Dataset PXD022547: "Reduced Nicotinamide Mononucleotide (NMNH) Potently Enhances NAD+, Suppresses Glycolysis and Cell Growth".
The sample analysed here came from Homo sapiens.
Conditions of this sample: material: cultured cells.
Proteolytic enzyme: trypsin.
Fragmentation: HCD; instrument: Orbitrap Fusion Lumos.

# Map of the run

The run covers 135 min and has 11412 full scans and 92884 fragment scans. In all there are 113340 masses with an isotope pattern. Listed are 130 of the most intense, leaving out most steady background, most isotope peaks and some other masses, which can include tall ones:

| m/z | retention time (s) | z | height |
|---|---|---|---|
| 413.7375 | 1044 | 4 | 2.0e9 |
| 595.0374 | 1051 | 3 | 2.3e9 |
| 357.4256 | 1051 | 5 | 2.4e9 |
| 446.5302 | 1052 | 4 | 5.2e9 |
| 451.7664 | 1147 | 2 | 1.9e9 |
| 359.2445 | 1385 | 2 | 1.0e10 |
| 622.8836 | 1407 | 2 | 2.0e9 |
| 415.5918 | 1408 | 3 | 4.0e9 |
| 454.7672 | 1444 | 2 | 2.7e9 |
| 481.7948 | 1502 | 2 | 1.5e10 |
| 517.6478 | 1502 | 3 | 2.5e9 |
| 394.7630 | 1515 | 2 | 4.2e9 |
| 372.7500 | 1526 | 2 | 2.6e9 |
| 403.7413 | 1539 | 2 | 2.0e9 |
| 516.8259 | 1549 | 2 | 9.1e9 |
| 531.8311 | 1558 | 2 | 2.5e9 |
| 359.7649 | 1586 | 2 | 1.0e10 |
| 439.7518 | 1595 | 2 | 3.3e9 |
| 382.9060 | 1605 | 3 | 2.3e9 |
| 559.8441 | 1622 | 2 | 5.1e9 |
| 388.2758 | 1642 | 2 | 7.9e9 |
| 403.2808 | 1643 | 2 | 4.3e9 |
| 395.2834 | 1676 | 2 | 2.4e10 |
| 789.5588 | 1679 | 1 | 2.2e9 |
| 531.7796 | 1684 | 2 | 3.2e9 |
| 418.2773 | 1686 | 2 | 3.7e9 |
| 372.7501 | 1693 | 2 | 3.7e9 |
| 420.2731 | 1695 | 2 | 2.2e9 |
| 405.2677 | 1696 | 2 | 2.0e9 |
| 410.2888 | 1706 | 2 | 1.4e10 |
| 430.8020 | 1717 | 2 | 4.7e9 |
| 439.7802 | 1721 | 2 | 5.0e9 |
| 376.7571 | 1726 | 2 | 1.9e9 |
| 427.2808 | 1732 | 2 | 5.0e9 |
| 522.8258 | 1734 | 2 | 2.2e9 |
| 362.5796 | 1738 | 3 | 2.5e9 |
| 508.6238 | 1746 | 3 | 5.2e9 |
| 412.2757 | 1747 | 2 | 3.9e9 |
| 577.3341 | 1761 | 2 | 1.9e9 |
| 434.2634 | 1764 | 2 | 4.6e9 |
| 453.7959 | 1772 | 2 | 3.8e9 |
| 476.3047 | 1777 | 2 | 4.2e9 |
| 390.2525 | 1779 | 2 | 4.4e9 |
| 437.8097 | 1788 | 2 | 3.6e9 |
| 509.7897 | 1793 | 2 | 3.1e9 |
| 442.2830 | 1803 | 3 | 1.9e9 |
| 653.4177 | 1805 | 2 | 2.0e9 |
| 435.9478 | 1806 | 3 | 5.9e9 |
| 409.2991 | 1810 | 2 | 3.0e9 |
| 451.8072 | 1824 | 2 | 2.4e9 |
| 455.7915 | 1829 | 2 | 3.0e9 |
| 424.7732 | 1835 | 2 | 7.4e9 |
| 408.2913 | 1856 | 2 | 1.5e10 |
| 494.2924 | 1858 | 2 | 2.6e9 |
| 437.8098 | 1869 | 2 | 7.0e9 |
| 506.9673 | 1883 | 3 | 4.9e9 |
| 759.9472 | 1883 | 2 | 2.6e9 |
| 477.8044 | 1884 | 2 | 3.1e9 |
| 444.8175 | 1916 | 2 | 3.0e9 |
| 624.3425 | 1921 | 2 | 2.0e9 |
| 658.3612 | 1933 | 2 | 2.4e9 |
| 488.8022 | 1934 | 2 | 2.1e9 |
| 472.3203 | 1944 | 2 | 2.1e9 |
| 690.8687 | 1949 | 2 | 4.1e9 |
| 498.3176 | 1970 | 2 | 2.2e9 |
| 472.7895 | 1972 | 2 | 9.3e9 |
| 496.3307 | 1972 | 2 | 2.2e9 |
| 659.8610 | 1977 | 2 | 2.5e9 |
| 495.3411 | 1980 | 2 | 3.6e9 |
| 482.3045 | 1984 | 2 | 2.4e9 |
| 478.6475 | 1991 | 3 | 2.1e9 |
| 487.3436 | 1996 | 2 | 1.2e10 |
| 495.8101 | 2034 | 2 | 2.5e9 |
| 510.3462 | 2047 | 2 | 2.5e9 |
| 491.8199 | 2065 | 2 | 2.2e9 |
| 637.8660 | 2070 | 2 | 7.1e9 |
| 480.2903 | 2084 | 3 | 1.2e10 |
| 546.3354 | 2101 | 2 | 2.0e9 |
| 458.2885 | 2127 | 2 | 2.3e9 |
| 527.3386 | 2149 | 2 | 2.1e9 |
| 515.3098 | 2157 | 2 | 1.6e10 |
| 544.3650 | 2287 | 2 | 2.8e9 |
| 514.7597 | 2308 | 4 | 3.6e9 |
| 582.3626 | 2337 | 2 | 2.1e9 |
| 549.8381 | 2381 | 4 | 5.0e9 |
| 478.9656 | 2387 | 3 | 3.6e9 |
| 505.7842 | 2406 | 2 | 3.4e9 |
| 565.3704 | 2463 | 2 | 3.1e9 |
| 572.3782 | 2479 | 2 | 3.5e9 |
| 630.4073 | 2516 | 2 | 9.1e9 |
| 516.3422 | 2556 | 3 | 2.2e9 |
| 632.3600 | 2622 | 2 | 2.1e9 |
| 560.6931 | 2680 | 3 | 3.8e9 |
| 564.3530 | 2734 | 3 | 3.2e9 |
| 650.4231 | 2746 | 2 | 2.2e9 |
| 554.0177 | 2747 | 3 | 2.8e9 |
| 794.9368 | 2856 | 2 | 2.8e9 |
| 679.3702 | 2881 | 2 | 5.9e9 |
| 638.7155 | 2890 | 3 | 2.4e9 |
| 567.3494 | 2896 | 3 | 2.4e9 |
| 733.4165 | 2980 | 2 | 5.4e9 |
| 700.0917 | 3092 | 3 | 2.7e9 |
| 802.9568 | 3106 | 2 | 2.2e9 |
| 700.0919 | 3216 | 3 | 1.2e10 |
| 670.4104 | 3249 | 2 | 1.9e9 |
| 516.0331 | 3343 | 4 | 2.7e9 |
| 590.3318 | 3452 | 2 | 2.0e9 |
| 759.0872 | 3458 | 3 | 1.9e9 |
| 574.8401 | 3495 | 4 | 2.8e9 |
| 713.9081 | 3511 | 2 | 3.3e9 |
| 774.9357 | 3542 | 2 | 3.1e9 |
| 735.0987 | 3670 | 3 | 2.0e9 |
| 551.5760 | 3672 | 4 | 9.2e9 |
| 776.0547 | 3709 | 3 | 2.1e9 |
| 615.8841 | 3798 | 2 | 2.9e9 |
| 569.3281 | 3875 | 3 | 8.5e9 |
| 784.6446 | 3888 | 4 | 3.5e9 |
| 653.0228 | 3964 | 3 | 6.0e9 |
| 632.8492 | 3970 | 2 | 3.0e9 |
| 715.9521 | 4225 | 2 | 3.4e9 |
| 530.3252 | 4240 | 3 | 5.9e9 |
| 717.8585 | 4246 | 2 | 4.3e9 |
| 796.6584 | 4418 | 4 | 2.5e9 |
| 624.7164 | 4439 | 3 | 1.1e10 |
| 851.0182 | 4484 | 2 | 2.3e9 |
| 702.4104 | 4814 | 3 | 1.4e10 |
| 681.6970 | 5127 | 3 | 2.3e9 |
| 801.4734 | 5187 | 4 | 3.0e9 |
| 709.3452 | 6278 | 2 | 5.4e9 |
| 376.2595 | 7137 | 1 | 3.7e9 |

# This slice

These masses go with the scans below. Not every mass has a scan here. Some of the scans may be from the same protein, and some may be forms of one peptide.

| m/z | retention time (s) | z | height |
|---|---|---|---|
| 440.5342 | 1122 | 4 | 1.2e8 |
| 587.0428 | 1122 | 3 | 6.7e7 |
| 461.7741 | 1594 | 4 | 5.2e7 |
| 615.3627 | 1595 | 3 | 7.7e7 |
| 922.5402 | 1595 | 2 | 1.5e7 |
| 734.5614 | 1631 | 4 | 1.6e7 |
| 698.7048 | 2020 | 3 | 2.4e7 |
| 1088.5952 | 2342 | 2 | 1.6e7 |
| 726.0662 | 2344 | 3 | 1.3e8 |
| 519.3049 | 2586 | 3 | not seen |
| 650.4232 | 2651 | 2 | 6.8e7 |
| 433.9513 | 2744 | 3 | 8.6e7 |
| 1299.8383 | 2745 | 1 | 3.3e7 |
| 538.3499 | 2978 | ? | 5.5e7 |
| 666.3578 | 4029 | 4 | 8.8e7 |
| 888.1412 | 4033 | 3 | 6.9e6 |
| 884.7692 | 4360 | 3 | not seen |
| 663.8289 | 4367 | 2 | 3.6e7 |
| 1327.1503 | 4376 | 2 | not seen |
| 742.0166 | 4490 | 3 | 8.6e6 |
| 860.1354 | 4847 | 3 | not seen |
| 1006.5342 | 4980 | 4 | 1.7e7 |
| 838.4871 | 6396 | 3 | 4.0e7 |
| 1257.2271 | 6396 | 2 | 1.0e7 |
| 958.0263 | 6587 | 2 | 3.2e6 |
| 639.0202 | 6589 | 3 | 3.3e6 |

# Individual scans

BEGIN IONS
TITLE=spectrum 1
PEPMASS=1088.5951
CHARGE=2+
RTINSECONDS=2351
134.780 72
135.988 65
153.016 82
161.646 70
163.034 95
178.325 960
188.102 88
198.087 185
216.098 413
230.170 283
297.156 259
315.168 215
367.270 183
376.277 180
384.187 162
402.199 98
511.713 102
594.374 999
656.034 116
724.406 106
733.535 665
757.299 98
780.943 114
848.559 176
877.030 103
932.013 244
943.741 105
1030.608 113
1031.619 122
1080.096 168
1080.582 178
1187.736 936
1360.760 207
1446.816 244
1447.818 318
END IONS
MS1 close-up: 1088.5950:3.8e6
First choice: NTVSQSISGDPEIDK[TMT6plex]K[TMT6plex]
Confidence: 0.99
Other possibilities: none
Source protein: Eukaryotic translation initiation factor 2A (EIF2A, Q9BY44)
Fragment matches:
a2+ 188.102
b2-H2O+ 198.087
b2+ 216.098
intact tag 230.170
b3-H2O+ 297.156
b3+ 315.168
y1+ 376.277
b4-H2O+ 384.187
b4+ 402.199
y2+ 733.535
y3+ 848.559
precursor-NH3++ 1080.096
y6+ 1187.736
y9+ 1446.816
y9+ isotope 1447.818

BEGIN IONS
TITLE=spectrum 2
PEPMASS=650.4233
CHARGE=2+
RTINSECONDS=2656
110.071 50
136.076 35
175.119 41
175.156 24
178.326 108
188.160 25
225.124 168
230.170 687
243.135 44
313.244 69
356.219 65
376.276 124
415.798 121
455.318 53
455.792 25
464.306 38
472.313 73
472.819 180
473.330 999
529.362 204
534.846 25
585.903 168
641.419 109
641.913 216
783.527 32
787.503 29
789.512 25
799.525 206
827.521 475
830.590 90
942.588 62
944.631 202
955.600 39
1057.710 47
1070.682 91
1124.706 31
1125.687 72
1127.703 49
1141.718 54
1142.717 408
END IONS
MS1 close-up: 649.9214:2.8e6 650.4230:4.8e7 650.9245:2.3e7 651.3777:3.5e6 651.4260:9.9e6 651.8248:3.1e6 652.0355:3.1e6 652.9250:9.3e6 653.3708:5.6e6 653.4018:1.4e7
First choice: [Acetyl]-SLLNK[TMT6plex]PK[TMT6plex]
Confidence: 0.99
Other possibilities: none
Source protein: Small nuclear ribonucleoprotein Sm D2 (SNRPD2, P62316)
Fragment matches:
b2-H2O+ 225.124
intact tag 230.170
b2+ 243.135
b3+ 356.219
y1+ 376.276
y2-H2O+ 455.318
y4-NH3++ 464.306
int(NK[TMT6plex]) 472.313
y4++ 472.819
y2+ 473.330
y5++ 529.362
y6++ 585.903
precursor-H2O++ 641.419
precursor-NH3++ 641.913
a5+ 799.525
b5+ 827.521
y3+ 830.590
y4+ 944.631
y5+ 1057.710

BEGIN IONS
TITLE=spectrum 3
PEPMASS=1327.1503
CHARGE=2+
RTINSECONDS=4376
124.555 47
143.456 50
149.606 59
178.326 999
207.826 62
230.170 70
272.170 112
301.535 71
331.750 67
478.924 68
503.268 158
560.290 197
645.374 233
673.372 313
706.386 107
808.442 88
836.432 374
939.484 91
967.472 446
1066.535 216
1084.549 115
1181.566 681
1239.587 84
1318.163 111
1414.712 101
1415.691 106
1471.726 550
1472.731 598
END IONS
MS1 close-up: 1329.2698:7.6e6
First choice: [TMT6plex]-GSEGLYMVN[Deamidated]GPPHFTESTVFPR at M+1
Confidence: 0.90
Other possibilities: none
Source protein: Eukaryotic translation initiation factor 2A (EIF2A, Q9BY44)
Fragment matches:
intact tag 230.170
y2+ 272.170
b3+ 503.268
b4+ 560.290
a5+ 645.374
b5+ 673.372
y6+ 706.386
a6+ 808.442
b6+ 836.432
b7+ 967.472
b8+ 1066.535
b9+ 1181.566
b21++ 1239.587
y12+ 1414.712
y13+ 1471.726
y13+ isotope 1472.731

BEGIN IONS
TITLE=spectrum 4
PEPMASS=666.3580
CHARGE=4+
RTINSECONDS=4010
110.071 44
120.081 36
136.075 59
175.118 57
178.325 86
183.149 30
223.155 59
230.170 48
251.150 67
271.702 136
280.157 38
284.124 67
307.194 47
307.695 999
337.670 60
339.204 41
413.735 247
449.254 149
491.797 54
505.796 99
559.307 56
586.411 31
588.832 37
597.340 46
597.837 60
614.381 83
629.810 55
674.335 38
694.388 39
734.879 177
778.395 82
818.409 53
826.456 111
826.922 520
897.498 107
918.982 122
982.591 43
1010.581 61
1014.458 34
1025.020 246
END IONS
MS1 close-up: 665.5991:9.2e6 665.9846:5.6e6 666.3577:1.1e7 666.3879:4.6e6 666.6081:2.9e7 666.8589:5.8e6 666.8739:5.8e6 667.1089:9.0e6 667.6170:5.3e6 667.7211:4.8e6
First choice: [TMT6plex]-RLDPDAIPSPIQVIEDDRNNR
Confidence: 0.99
Other possibilities: none
Source protein: Protein transport protein Sec24C (SEC24C, P53992)
Fragment matches:
y1+ 175.118
intact tag 230.170
y4++ 280.157
int(PDA) 284.124
b3++ 307.695
y5++ 337.670
int(PIQ) 339.204
b5++ 413.735
b6++ 449.254
b7++ 505.796
y4+ 559.307
b9-H2O++ 588.832
b9++ 597.837
b3+ 614.381
y10++ 629.810
y5+ 674.335
b11-NH3++ 694.388
y12++ 734.879
y13++ 778.395
y14-NH3++ 818.409
b5+ 826.456
y14++ 826.922
b6+ 897.498
y16++ 918.982
a7+ 982.591
b7+ 1010.581
y8-NH3+ 1014.458
y18++ 1025.020

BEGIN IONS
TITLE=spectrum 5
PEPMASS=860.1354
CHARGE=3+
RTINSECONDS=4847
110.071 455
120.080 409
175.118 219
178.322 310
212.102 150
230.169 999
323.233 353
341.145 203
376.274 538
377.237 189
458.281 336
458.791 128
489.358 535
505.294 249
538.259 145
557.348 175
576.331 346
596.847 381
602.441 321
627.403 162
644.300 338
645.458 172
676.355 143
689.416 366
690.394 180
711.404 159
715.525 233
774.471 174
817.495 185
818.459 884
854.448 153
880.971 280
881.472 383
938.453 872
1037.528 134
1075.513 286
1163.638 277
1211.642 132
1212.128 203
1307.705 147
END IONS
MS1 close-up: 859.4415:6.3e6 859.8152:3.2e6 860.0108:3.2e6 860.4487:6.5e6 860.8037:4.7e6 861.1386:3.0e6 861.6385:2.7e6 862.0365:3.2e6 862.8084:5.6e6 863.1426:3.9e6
First choice: [TMT6plex]-FQALEPNELDFEVGDK[TMT6plex]IR
Confidence: 0.99
Other possibilities: none
Source protein: Dynamin-binding protein (DNMBP, Q6XZF7)
Fragment matches:
immonium F 120.080
y1+ 175.118
intact tag 230.169
y3++ 323.233
int(EPN) 341.145
b1+ 377.237
y6++ 458.791
b2+ 505.294
b3+ 576.331
y8++ 596.847
y3+ 645.458
b4+ 689.416
b5+ 818.459
y13++ 880.971
y13++ isotope 881.472
y9+ 1307.705
Apparently also in the isolation window: [TMT6plex]-GQFNFDHPDAFDNELILK[TMT6plex]/3 at m/z 860.11, with y1+ 376.274, y2+ 489.358, y3+ 602.441, b4+ 676.355, y4+ 715.525, b6+ 938.453, b7+ 1075.513

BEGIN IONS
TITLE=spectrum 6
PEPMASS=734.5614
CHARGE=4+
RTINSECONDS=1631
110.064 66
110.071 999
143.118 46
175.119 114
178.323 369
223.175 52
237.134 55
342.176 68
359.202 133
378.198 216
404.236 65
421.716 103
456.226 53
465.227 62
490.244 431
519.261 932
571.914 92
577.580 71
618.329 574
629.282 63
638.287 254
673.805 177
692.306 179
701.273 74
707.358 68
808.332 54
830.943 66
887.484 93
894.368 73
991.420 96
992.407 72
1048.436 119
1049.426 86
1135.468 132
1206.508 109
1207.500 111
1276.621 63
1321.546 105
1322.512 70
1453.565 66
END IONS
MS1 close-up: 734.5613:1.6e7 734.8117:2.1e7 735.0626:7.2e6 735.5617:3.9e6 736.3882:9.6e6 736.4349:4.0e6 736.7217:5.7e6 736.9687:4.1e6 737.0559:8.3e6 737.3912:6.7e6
First choice: [TMT6plex]-SSDVHSSGSSDAHMDASGPSDSDMPSR
Confidence: 0.99
Other possibilities: none
Source protein: U2 snRNP-associated SURP motif-containing protein (U2SURP, O15042)
Fragment matches:
immonium H 110.071
y1+ 175.119
int(VH) 237.134
y3-NH3+ 342.176
y3+ 359.202
b5++ 378.198
b2+ 404.236
b6++ 421.716
b7-H2O++ 456.226
b7++ 465.227
y4+ 490.244
b3+ 519.261
b4+ 618.329
b11-H2O++ 629.282
b11++ 638.287
b12++ 673.805
y6+ 692.306
y8+ 894.368
y9+ 991.420
y10+ 1048.436
y11+ 1135.468
y12+ 1206.508
y13+ 1321.546

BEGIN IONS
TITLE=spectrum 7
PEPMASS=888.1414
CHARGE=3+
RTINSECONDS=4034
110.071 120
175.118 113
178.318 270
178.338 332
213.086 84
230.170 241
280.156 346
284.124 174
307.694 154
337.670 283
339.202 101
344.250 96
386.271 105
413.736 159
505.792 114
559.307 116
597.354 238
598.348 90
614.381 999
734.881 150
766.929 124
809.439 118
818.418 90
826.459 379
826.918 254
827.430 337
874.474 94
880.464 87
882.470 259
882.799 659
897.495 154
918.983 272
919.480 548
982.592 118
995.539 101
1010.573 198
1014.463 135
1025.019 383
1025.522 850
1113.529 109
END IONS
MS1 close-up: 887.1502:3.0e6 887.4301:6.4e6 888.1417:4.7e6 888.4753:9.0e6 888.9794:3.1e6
Same neutral mass as scan 4, at another charge and at about the same time. Recurring here: that scan's y1+, y4+, y4++, y5++, y12++, y14++, y16++ and y18++.
First choice: [TMT6plex]-RLDPDAIPSPIQVIEDDRNNR
Confidence: 0.99
Other possibilities: none
Source protein: Protein transport protein Sec24C (SEC24C, P53992)
Fragment matches:
y1+ 175.118
int(DP) 213.086
intact tag 230.170
y4++ 280.156
int(PDA) 284.124
b3++ 307.694
y5++ 337.670
int(PIQ) 339.202
b1+ 386.271
b5++ 413.736
b7++ 505.792
y4+ 559.307
b3-NH3+ 597.354
b3+ 614.381
y12++ 734.881
b12++ 766.929
b5-NH3+ 809.439
b5+ 826.459
y14++ 826.918
b6-NH3+ 880.464
precursor-NH3+++ 882.470
precursor-NH3+++ isotope 882.799
b6+ 897.495
y16++ 918.983
y16++ isotope 919.480
a7+ 982.592
b7+ 1010.573
y8-NH3+ 1014.463
y18++ 1025.019
y18++ isotope 1025.522
y9-NH3+ 1113.529

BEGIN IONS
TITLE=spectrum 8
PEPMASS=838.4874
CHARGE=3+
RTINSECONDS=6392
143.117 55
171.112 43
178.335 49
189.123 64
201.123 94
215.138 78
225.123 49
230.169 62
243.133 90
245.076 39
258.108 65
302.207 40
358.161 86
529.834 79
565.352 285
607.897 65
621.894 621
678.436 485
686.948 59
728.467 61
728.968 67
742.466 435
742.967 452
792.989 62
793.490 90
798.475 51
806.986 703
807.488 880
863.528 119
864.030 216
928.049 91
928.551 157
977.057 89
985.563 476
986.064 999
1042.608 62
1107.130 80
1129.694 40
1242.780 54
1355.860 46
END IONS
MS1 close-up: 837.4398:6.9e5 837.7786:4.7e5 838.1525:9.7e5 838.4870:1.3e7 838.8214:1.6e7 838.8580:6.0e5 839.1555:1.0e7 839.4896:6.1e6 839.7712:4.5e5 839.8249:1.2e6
First choice: [TMT6plex]-IQK[TMT6plex]ETALLQELEDLELGI
Confidence: 0.99
Other possibilities: none
Source protein: Eukaryotic translation initiation factor 2A (EIF2A, Q9BY44)
Fragment matches:
y2-H2O+ 171.112
y2+ 189.123
int(EL-CO) 215.138
int(EL-H2O) 225.123
intact tag 230.169
int(EL) 243.133
int(ED) 245.076
int(QE) 258.108
y3+ 302.207
int(LED) 358.161
b5++ 529.834
b6++ 565.352
b7++ 621.894
b8++ 678.436
b9++ 742.466
b9++ isotope 742.967
b10-NH3++ 798.475
b10++ 806.986
b10++ isotope 807.488
b11++ 863.528
b11++ isotope 864.030
b12++ 928.049
b12++ isotope 928.551
b13-NH3++ 977.057
b13++ 985.563
b13++ isotope 986.064
b6+ 1129.694
b7+ 1242.780
b8+ 1355.860

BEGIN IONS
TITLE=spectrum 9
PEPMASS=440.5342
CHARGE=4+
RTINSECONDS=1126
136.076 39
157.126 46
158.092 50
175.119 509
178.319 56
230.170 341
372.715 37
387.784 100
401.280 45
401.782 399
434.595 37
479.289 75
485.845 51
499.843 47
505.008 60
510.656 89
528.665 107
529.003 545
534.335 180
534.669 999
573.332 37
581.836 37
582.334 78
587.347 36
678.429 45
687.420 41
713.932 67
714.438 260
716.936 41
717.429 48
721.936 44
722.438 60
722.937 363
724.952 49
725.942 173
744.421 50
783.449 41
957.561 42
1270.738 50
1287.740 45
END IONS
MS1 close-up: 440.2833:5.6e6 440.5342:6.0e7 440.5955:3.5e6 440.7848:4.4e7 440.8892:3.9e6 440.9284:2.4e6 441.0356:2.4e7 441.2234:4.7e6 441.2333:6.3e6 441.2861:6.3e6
First choice: [TMT6plex]-KSK[TMT6plex]PVNK[TMT6plex]DR
Confidence: 0.35
Other possibilities: another sequence or form, probability 0.65
Source protein: Small nuclear ribonucleoprotein Sm D2 (SNRPD2, P62316), if the peptide is right
Fragment matches:
y1-NH3+ 158.092
y1+ 175.119
intact tag 230.170
y4-NH3++ 372.715
b3++ 401.782
y6++ 479.289
b5++ 499.843
b8+++ 529.003
y4-NH3+ 744.421
y6+ 957.561

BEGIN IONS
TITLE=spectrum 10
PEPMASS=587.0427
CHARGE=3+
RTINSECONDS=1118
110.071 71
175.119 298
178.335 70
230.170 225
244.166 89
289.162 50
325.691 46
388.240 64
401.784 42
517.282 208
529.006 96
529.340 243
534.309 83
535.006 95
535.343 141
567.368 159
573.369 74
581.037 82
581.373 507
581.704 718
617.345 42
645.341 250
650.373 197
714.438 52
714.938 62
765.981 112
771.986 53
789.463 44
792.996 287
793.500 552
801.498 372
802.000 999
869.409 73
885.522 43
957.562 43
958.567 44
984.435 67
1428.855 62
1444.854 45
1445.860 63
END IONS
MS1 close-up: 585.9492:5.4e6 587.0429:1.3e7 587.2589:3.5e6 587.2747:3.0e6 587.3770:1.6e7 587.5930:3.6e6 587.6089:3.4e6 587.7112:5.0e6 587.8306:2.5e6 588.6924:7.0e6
First choice: no peptide assigned

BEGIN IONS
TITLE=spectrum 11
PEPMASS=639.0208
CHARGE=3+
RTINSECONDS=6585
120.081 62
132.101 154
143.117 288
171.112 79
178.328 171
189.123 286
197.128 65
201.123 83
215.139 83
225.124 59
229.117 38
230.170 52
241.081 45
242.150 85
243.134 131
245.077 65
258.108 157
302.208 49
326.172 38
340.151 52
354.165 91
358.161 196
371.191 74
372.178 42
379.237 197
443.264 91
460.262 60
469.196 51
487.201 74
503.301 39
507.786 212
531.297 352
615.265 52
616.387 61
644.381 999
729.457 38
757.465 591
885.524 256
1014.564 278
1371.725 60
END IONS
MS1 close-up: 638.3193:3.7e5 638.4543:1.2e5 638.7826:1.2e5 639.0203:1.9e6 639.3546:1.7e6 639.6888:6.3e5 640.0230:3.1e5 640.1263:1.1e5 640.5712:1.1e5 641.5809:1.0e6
Relative to scan 8, the neutral mass is about 598.40 Da lighter. Recurring here: that scan's y2+ and y3+. Moved by the same mass: that scan's b6+ to 531.297 (b3+ here), b7+ to 644.381 (b4+ here), b8+ to 757.465 (b5+ here).
First choice: [TMT6plex]-ETALLQELEDLELGI
Confidence: 0.99
Other possibilities: none
Source protein: Eukaryotic translation initiation factor 2A (EIF2A, Q9BY44)
Fragment matches:
y1+ 132.101
y2-H2O+ 171.112
y2+ 189.123
int(DL-CO) 201.123
int(EL-CO) 215.139
int(EL-H2O) 225.124
int(DL) 229.117
intact tag 230.170
int(LQ) 242.150
int(EL) 243.134
int(ED) 245.077
int(QE) 258.108
y3+ 302.208
int(LED-H2O) 340.151
int(ELE-H2O) 354.165
int(LED) 358.161
int(LQE) 371.191
int(ELE) 372.178
b2+ 460.262
int(ELED) 487.201
a3+ 503.301
b3+ 531.297
a4+ 616.387
b4+ 644.381
b5+ 757.465
b6+ 885.524
b7+ 1014.564
b10+ 1371.725

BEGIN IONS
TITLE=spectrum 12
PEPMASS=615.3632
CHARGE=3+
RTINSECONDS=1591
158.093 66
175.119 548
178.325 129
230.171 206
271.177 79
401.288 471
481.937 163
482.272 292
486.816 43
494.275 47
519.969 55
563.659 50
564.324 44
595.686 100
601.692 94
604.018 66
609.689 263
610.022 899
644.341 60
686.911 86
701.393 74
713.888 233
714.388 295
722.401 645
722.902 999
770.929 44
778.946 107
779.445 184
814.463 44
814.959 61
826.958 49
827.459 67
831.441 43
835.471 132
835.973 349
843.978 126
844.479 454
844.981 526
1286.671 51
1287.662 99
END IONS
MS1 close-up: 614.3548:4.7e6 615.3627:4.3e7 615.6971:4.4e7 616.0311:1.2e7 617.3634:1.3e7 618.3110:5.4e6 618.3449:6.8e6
First choice: [TMT6plex]-AK[TMT6plex]AERENADIIR
Confidence: 0.90
Other possibilities: none
Source protein: ATPase family AAA domain-containing protein 3A (ATAD3A, Q9NVI7) (or a close relative)
Fragment matches:
y1-NH3+ 158.093
y1+ 175.119
intact tag 230.171
y2-NH3+ 271.177
y3+ 401.288
precursor-NH3+++ 609.689
y6+ 701.393
b9-NH3++ 713.888
b9-NH3++ isotope 714.388
b9++ 722.401
b9++ isotope 722.902
b10++ 778.946
b10++ isotope 779.445

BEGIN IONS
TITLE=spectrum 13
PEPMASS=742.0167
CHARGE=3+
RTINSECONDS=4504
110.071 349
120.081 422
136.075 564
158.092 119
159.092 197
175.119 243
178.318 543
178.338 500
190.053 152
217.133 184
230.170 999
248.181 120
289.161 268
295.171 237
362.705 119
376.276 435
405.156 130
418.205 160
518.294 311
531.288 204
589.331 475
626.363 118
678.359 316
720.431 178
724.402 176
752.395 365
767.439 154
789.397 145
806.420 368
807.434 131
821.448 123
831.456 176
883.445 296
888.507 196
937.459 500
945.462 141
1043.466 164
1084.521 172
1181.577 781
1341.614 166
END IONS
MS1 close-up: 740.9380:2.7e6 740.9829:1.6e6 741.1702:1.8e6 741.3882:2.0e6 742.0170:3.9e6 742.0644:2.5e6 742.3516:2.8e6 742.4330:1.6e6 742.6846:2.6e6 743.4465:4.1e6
First choice: C[Carbamidomethyl]K[TMT6plex]AYMC[Carbamidomethyl]PFMQFIEGGR
Confidence: 0.99
Other possibilities: none
Source protein: Protein transport protein Sec24C (SEC24C, P53992) (or a close relative)
Fragment matches:
immonium F 120.081
immonium Y 136.075
y1-NH3+ 158.092
y1+ 175.119
intact tag 230.170
y3+ 289.161
b3++ 295.171
int(C[Carbamidomethyl]PF) 405.156
y4+ 418.205
b2+ 518.294
y5+ 531.288
b3+ 589.331
y6+ 678.359
a4+ 724.402
b4+ 752.395
y7-NH3+ 789.397
y7+ 806.420
b5+ 883.445
y8+ 937.459
b6+ 1043.466
y9+ 1084.521
y10+ 1181.577
y11+ 1341.614

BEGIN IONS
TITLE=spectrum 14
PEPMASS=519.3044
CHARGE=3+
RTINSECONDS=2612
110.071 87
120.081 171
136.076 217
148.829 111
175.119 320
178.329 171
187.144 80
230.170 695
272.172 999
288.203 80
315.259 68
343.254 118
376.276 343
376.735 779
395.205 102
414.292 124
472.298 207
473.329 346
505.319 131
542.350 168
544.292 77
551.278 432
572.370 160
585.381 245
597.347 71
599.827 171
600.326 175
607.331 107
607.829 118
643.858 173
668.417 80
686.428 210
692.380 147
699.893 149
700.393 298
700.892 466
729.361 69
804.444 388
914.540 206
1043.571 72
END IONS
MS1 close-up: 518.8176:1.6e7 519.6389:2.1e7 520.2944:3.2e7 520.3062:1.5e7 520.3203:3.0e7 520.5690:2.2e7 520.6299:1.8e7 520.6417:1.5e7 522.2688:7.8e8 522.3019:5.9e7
First choice: [TMT6plex]-LAQFDYGRK[TMT6plex]
Confidence: 0.75
Other possibilities: another sequence or form, probability 0.25
Source protein: ATPase family AAA domain-containing protein 3A (ATAD3A, Q9NVI7) (or a close relative), if the peptide is right
Fragment matches:
immonium F 120.081
immonium Y 136.076
intact tag 230.170
a1+ 315.259
b1+ 343.254
y1+ 376.276
y4++ 376.735
b2+ 414.292
b3+ 542.350
y3-NH3+ 572.370
y8++ 607.331
y8++ isotope 607.829
b5+ 804.444

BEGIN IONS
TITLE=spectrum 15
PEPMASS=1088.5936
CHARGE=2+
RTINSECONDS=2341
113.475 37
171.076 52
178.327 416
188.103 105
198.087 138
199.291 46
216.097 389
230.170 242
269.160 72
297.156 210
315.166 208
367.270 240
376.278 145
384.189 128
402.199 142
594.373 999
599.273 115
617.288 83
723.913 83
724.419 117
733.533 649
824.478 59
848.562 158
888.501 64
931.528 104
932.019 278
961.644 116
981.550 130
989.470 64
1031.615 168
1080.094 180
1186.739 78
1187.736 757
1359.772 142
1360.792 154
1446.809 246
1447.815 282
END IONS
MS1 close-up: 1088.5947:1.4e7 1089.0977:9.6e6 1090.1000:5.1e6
The same precursor as scan 1 and at about the same time. The peaks in common include that scan's b2+, b3+, b4+, y1+, y2+, y3+, y6+ and y9+.
First choice: NTVSQSISGDPEIDK[TMT6plex]K[TMT6plex]
Confidence: 0.99
Other possibilities: none
Source protein: Eukaryotic translation initiation factor 2A (EIF2A, Q9BY44)
Fragment matches:
a2+ 188.103
b2-H2O+ 198.087
b2+ 216.097
intact tag 230.170
b3-H2O+ 297.156
b3+ 315.166
y1+ 376.278
b4-H2O+ 384.189
b4+ 402.199
b6-H2O+ 599.273
b6+ 617.288
y9++ 723.913
y9++ isotope 724.419
y2+ 733.533
y3+ 848.562
y13++ 931.528
y4+ 961.644
precursor-NH3++ 1080.094
y6+ 1187.736
y8+ 1359.772
y9+ 1446.809
y9+ isotope 1447.815

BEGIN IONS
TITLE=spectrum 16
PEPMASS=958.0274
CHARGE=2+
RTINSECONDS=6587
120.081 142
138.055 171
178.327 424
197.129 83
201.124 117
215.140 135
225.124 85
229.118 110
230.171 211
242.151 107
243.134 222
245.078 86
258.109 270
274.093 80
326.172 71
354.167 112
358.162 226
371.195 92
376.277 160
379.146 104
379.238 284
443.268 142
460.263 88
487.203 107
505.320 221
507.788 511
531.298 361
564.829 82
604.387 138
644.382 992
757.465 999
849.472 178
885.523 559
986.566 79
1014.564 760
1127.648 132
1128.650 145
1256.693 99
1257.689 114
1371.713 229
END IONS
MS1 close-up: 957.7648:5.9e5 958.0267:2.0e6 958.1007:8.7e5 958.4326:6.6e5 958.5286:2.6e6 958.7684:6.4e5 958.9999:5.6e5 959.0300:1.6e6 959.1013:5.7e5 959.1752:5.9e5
Same neutral mass as scan 11, at another charge and at about the same time. Recurring here: that scan's b2+, b3+, b4+, b5+, b6+, b7+ and b10+.
First choice: [TMT6plex]-ETALLQELEDLELGI
Confidence: 0.99
Other possibilities: none
Source protein: Eukaryotic translation initiation factor 2A (EIF2A, Q9BY44)
Fragment matches:
int(DL-CO) 201.124
int(EL-CO) 215.140
int(EL-H2O) 225.124
int(DL) 229.118
intact tag 230.171
int(LQ) 242.151
int(EL) 243.134
int(ED) 245.078
int(QE) 258.109
int(LED) 358.162
int(LQE) 371.195
b2+ 460.263
int(ELED) 487.203
b3+ 531.298
b4+ 644.382
b5+ 757.465
b6+ 885.523
a7+ 986.566
b7+ 1014.564
b8+ 1127.648
b8+ isotope 1128.650
b9+ 1256.693
b9+ isotope 1257.689
b10+ 1371.713

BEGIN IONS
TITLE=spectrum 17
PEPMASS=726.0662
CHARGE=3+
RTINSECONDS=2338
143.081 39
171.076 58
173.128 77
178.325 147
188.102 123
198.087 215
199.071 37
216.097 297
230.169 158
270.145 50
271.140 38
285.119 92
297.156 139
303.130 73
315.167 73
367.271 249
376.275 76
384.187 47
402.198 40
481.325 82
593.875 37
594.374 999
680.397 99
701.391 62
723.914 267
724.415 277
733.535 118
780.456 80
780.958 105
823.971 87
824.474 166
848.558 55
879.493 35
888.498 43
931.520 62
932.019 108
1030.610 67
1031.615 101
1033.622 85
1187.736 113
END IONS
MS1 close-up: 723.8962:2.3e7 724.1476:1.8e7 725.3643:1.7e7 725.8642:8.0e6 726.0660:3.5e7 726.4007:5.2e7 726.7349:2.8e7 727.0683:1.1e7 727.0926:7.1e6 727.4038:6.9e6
The same neutral mass as scan 1, in a different charge state and at about the same time. Recurring here: scan 1's b2+, b3+, b4+, y1+, y2+, y3+ and y6+.
First choice: NTVSQSISGDPEIDK[TMT6plex]K[TMT6plex]
Confidence: 0.99
Other possibilities: none
Source protein: Eukaryotic translation initiation factor 2A (EIF2A, Q9BY44)
Fragment matches:
a2+ 188.102
b2-H2O+ 198.087
b2-NH3+ 199.071
b2+ 216.097
intact tag 230.169
int(SQS-H2O) 285.119
b3-H2O+ 297.156
int(SQS) 303.130
b3+ 315.167
y2++ 367.271
y1+ 376.275
b4-H2O+ 384.187
b4+ 402.198
y4++ 481.325
y6++ 594.374
y8++ 680.397
y9++ 723.914
y9++ isotope 724.415
y2+ 733.535
y10++ 780.456
y10++ isotope 780.958
y11++ 823.971
y11++ isotope 824.474
y3+ 848.558
y12-NH3++ 879.493
y13++ 931.520
y13++ isotope 932.019
y6+ 1187.736

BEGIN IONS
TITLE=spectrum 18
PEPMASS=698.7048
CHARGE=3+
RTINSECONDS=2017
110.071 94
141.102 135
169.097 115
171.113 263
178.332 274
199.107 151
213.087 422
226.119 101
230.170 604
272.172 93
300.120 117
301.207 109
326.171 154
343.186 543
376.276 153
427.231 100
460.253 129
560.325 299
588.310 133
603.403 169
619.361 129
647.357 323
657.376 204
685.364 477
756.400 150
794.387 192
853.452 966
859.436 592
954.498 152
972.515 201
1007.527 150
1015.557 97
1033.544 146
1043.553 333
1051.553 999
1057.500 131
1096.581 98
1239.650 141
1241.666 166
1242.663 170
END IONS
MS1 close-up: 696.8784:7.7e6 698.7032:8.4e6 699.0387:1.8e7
First choice: SDK[TMT6plex]SPDLAPTPAPQSTPR
Confidence: 0.99
Other possibilities: none
Source protein: Eukaryotic translation initiation factor 2A (EIF2A, Q9BY44)
Fragment matches:
int(AP-CO) 141.102
int(AP) 169.097
int(PT-CO) 171.113
int(PT) 199.107
int(PD) 213.087
int(PQ) 226.119
intact tag 230.170
y2+ 272.172
int(SPD) 300.120
int(PDL) 326.171
y6++ 343.186
y8++ 427.231
y4+ 460.253
b3+ 560.325
y5+ 588.310
a4+ 619.361
b4+ 647.357
int(DK[TMT6plex]SP) 657.376
y6+ 685.364
y7+ 756.400
y8+ 853.452
b6+ 859.436
y9+ 954.498
b7+ 972.515
a8+ 1015.557
y10-H2O+ 1033.544
b8+ 1043.553
y10+ 1051.553
b10+ 1241.666
b10+ isotope 1242.663

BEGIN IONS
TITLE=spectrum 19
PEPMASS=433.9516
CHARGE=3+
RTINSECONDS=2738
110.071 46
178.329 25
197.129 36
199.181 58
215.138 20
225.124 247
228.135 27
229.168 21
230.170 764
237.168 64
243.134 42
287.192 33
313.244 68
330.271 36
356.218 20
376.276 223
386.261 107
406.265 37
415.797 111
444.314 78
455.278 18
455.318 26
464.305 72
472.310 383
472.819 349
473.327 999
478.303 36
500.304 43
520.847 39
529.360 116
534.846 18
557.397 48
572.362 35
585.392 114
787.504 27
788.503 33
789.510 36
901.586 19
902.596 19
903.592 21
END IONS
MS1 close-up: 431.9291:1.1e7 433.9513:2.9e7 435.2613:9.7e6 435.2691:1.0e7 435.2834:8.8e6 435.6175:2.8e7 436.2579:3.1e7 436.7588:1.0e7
Same neutral mass as scan 2, at another charge. The peaks in common include scan 2's b2+, b3+, y1+, y2+, y4++ and y5++.
First choice: [Acetyl]-SLLNK[TMT6plex]PK[TMT6plex]
Confidence: 0.99
Other possibilities: none
Source protein: Small nuclear ribonucleoprotein Sm D2 (SNRPD2, P62316)
Fragment matches:
a2+ 215.138
b2-H2O+ 225.124
int(LN) 228.135
intact tag 230.170
y2++ 237.168
b2+ 243.134
b3+ 356.218
y1+ 376.276
y3++ 415.797
int(NK[TMT6plex]-CO) 444.314
y2-H2O+ 455.318
y4-NH3++ 464.305
int(NK[TMT6plex]) 472.310
y4++ 472.819
y2+ 473.327
y5-NH3++ 520.847
y5++ 529.360
int(LNK[TMT6plex]) 585.392

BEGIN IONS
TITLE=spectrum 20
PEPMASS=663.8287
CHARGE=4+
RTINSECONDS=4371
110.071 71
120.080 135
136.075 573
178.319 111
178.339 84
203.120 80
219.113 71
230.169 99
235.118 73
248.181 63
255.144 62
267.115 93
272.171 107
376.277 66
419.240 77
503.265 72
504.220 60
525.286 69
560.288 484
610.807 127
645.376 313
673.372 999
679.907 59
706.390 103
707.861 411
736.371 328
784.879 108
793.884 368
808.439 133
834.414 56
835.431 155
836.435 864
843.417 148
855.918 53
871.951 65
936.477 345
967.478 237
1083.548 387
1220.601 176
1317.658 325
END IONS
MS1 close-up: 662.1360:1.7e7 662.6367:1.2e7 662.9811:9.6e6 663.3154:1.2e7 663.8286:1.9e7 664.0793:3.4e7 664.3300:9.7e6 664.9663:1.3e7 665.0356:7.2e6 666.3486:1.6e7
First choice: [TMT6plex]-GSEGLYMVN[Deamidated]GPPHFTESTVFPR
Confidence: 0.90
Other possibilities: none
Source protein: Eukaryotic translation initiation factor 2A (EIF2A, Q9BY44)
Fragment matches:
immonium H 110.071
immonium F 120.080
immonium Y 136.075
intact tag 230.169
int(PH) 235.118
y2-NH3+ 255.144
y2+ 272.171
y3+ 419.240
b3+ 503.265
b4+ 560.288
y10++ 610.807
a5+ 645.376
b5+ 673.372
y6+ 706.390
y12++ 707.861
y13++ 736.371
y14-H2O++ 784.879
y14++ 793.884
a6+ 808.439
y15-H2O++ 834.414
y7+ 835.431
b6+ 836.435
y15++ 843.417
y8+ 936.477
b7+ 967.478
y9+ 1083.548
y10+ 1220.601
y11+ 1317.658

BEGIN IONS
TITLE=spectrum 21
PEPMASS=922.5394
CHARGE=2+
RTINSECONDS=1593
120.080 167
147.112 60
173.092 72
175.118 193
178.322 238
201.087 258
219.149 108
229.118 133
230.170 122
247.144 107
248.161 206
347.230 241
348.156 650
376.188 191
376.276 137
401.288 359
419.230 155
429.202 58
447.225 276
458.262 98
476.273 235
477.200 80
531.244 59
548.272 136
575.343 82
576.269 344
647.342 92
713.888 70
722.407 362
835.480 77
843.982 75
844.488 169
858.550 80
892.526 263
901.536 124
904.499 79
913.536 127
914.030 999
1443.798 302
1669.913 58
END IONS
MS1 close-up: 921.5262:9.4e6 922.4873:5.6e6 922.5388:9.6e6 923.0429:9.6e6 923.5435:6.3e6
Same neutral mass as scan 12, at another charge and at about the same time. The peaks in common include that scan's b9++, y1+ and y3+.
First choice: [TMT6plex]-AK[TMT6plex]AERENADIIR
Confidence: 0.90
Other possibilities: none
Source protein: ATPase family AAA domain-containing protein 3A (ATAD3A, Q9NVI7) (or a close relative)
Fragment matches:
y1+ 175.118
intact tag 230.170
y3+ 401.288
b9-NH3++ 713.888
b9++ 722.407
b11++ 835.480
b4+ 858.550
precursor-H2O++ 913.536
precursor-NH3++ 914.030
b9+ 1443.798

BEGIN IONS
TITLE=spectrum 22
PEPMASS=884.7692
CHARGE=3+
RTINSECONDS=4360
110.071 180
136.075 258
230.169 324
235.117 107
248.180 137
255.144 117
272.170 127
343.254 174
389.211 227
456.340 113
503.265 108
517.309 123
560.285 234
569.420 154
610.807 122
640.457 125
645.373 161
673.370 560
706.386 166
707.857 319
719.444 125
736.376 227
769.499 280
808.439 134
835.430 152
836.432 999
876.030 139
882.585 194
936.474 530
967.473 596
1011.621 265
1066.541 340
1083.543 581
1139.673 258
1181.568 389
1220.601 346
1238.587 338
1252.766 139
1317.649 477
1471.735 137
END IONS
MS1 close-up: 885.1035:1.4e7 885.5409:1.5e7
The same neutral mass as scan 20, in a different charge state and at about the same time. Recurring here: that scan's y6+, y7+, y8+, y9+, y10+, y10++, y11+ and y12++.
First choice: [TMT6plex]-GSEGLYMVN[Deamidated]GPPHFTESTVFPR
Confidence: 0.99
Other possibilities: none
Source protein: Eukaryotic translation initiation factor 2A (EIF2A, Q9BY44)
Fragment matches:
immonium H 110.071
immonium Y 136.075
intact tag 230.169
int(PH) 235.117
y2-NH3+ 255.144
y2+ 272.170
b3+ 503.265
b4+ 560.285
y10++ 610.807
a5+ 645.373
b5+ 673.370
y6+ 706.386
y12++ 707.857
a6+ 808.439
y7+ 835.430
b6+ 836.432
y8+ 936.474
b7+ 967.473
b8+ 1066.541
y9+ 1083.543
b9+ 1181.568
y10+ 1220.601
b10+ 1238.587
y11+ 1317.649
y13+ 1471.735

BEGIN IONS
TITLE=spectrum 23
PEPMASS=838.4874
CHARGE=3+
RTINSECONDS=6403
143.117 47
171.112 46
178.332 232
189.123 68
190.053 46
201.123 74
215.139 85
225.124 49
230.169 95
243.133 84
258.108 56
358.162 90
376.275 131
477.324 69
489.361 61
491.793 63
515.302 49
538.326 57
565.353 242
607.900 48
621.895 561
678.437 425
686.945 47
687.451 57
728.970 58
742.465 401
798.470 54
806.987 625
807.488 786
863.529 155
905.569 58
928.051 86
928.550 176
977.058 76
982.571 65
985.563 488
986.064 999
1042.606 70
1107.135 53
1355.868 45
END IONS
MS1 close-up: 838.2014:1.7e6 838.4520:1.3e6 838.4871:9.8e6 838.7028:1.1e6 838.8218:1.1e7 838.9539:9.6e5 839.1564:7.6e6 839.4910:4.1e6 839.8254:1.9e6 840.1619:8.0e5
Same precursor as scan 8 and at about the same time. The peaks in common include scan 8's b8+, b8++, b9++, b10++, b11++, b12++, b13++ and y2+.
First choice: [TMT6plex]-IQK[TMT6plex]ETALLQELEDLELGI
Confidence: 0.99
Other possibilities: none
Source protein: Eukaryotic translation initiation factor 2A (EIF2A, Q9BY44)
Fragment matches:
y2-H2O+ 171.112
y2+ 189.123
int(EL-CO) 215.139
int(EL-H2O) 225.124
intact tag 230.169
int(EL) 243.133
int(QE) 258.108
int(LED) 358.162
b6++ 565.353
b7++ 621.895
b8++ 678.437
b9++ 742.465
b10-NH3++ 798.470
b10++ 806.987
b10++ isotope 807.488
b11++ 863.529
b12++ 928.051
b12++ isotope 928.550
b13-NH3++ 977.058
b13++ 985.563
b13++ isotope 986.064
b8+ 1355.868

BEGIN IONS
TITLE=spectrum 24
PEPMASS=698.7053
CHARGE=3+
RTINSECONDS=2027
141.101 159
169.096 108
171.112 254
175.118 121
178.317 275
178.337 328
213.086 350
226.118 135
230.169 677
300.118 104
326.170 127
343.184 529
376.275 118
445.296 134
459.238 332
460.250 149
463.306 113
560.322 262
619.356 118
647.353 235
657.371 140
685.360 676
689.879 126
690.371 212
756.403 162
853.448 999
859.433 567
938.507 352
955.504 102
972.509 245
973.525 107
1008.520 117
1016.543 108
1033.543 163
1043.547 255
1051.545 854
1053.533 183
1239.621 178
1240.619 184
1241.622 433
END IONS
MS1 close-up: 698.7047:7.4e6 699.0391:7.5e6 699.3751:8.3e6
The same precursor as scan 18 and at about the same time. Shared peaks include scan 18's b7+, b8+, y4+, y6+, y6++, y7+, y8+ and y10+.
First choice: SDK[TMT6plex]SPDLAPTPAPQSTPR
Confidence: 0.98
Other possibilities: none
Source protein: Eukaryotic translation initiation factor 2A (EIF2A, Q9BY44)
Fragment matches:
int(AP-CO) 141.101
int(AP) 169.096
y1+ 175.118
int(PD) 213.086
int(PQ) 226.118
intact tag 230.169
int(SPD) 300.118
int(PDL) 326.170
y6++ 343.184
int(K[TMT6plex]S) 445.296
y4+ 460.250
b3+ 560.322
a4+ 619.356
b4+ 647.353
int(DK[TMT6plex]SP) 657.371
y6+ 685.360
y7+ 756.403
y8+ 853.448
b6+ 859.433
b7+ 972.509
y10-H2O+ 1033.543
b8+ 1043.547
y10+ 1051.545

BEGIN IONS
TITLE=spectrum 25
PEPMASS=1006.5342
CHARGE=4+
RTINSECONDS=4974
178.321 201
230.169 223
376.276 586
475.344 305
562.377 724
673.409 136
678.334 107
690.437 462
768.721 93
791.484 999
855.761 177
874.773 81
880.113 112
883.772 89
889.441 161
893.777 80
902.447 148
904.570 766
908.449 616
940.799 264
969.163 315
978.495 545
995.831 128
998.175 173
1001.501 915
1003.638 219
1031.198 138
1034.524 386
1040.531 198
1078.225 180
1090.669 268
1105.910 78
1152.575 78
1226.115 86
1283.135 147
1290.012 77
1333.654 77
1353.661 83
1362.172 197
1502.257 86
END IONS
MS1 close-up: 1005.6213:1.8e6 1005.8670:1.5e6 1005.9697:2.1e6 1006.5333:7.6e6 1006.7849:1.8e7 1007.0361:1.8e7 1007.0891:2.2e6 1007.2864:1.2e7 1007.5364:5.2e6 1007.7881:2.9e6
First choice: [TMT6plex]-SEMTPEELQK[TMT6plex]REEEEFNTGPLSVLTQSVK[TMT6plex]
Confidence: 0.99
Other possibilities: none
Source protein: Small nuclear ribonucleoprotein Sm D2 (SNRPD2, P62316)
Fragment matches:
intact tag 230.169
y1+ 376.276
y2+ 475.344
y3+ 562.377
y4-NH3+ 673.409
b4+ 678.334
y4+ 690.437
b15+++ 768.721
y5+ 791.484
b17+++ 855.761
b18+++ 889.441
y6+ 904.570
b19+++ 908.449
b20+++ 940.799
b21+++ 978.495
y7+ 1003.638
b23+++ 1040.531
b24+++ 1078.225
y8+ 1090.669
b15++ 1152.575
b16++ 1226.115
b17++ 1283.135
b18++ 1333.654
b19-NH3++ 1353.661
b19++ 1362.172

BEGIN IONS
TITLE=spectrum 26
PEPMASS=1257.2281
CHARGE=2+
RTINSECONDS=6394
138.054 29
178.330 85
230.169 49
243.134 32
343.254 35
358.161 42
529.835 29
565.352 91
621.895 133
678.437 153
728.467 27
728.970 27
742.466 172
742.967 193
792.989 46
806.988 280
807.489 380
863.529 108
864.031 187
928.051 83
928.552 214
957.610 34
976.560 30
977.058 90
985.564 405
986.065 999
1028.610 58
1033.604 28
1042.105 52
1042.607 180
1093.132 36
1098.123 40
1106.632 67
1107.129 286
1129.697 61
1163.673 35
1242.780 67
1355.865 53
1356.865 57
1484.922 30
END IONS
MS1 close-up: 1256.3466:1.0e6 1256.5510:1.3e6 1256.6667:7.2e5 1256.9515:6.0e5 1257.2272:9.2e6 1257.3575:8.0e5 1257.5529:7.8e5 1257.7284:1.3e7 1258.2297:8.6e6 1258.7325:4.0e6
The same neutral mass as scan 8, in a different charge state and at about the same time. Recurring here: scan 8's b6+, b7+, b8+, b9++, b10++, b11++, b12++ and b13++.
First choice: [TMT6plex]-IQK[TMT6plex]ETALLQELEDLELGI
Confidence: 0.99
Other possibilities: none
Source protein: Eukaryotic translation initiation factor 2A (EIF2A, Q9BY44)
Fragment matches:
intact tag 230.169
b1+ 343.254
int(LED) 358.161
b9++ 742.466
b9++ isotope 742.967
b10++ 806.988
b10++ isotope 807.489
b11++ 863.529
b11++ isotope 864.031
b12++ 928.051
b4+ 957.610
b13-H2O++ 976.560
b13-NH3++ 977.058
b13++ 985.564
b14++ 1042.105
b15-NH3++ 1098.123
b15++ 1106.632
b6+ 1129.697
b7+ 1242.780
b8+ 1355.865
b8+ isotope 1356.865

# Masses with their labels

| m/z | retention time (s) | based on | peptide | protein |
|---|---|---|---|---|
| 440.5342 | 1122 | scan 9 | [TMT6plex]-KSK[TMT6plex]PVNK[TMT6plex]DR (only a guess) | SNRPD2, if the peptide is right |
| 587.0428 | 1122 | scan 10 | unknown | - |
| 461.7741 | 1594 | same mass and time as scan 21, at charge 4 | [TMT6plex]-AK[TMT6plex]AERENADIIR | ATAD3A (or a close relative) |
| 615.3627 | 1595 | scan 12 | [TMT6plex]-AK[TMT6plex]AERENADIIR | ATAD3A (or a close relative) |
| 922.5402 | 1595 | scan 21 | [TMT6plex]-AK[TMT6plex]AERENADIIR | ATAD3A (or a close relative) |
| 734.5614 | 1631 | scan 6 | [TMT6plex]-SSDVHSSGSSDAHMDASGPSDSDMPSR | U2SURP |
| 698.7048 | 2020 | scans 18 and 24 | SDK[TMT6plex]SPDLAPTPAPQSTPR | EIF2A |
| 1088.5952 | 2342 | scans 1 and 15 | NTVSQSISGDPEIDK[TMT6plex]K[TMT6plex] | EIF2A |
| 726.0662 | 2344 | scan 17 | NTVSQSISGDPEIDK[TMT6plex]K[TMT6plex] | EIF2A |
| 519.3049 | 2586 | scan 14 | [TMT6plex]-LAQFDYGRK[TMT6plex] (uncertain) | ATAD3A (or a close relative), if the peptide is right |
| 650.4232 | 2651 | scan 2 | [Acetyl]-SLLNK[TMT6plex]PK[TMT6plex] | SNRPD2 |
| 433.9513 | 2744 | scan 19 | [Acetyl]-SLLNK[TMT6plex]PK[TMT6plex] | SNRPD2 |
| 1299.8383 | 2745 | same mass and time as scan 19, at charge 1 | [Acetyl]-SLLNK[TMT6plex]PK[TMT6plex] | SNRPD2 |
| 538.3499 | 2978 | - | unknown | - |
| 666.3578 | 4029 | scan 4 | [TMT6plex]-RLDPDAIPSPIQVIEDDRNNR | SEC24C |
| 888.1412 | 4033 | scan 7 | [TMT6plex]-RLDPDAIPSPIQVIEDDRNNR | SEC24C |
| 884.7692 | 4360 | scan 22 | [TMT6plex]-GSEGLYMVN[Deamidated]GPPHFTESTVFPR | EIF2A |
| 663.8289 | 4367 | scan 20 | [TMT6plex]-GSEGLYMVN[Deamidated]GPPHFTESTVFPR | EIF2A |
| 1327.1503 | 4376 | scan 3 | [TMT6plex]-GSEGLYMVN[Deamidated]GPPHFTESTVFPR at M+1 | EIF2A |
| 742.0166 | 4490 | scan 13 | C[Carbamidomethyl]K[TMT6plex]AYMC[Carbamidomethyl]PFMQFIEGGR | SEC24C (or a close relative) |
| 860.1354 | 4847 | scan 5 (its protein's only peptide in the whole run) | [TMT6plex]-FQALEPNELDFEVGDK[TMT6plex]IR | DNMBP (rests on one peptide) |
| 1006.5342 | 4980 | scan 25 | [TMT6plex]-SEMTPEELQK[TMT6plex]REEEEFNTGPLSVLTQSVK[TMT6plex] | SNRPD2 |
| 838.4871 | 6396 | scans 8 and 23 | [TMT6plex]-IQK[TMT6plex]ETALLQELEDLELGI | EIF2A |
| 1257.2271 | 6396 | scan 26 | [TMT6plex]-IQK[TMT6plex]ETALLQELEDLELGI | EIF2A |
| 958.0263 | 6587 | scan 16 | [TMT6plex]-ETALLQELEDLELGI | EIF2A |
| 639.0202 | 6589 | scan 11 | [TMT6plex]-ETALLQELEDLELGI | EIF2A |

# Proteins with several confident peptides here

- Scans 1, 3, 8, 11, 15, 16, 17, 18, 20, 22, 23, 24 and 26: 5 peptides of Eukaryotic translation initiation factor 2A (EIF2A, Q9BY44). These scans cover residues 12-33, 503-536 and 568-585 of its 585 residues.
- Scans 2, 19 and 25: 2 peptides of Small nuclear ribonucleoprotein Sm D2 (SNRPD2, P62316). These scans cover residues 2-37 of its 118 residues. Scan 9 may belong here too.
- Scans 4, 7 and 13: 2 peptides of Protein transport protein Sec24C (SEC24C, P53992). These scans cover residues 320-340 and 428-443 of its 1094 residues. 1 of the peptides could also come from a close relative.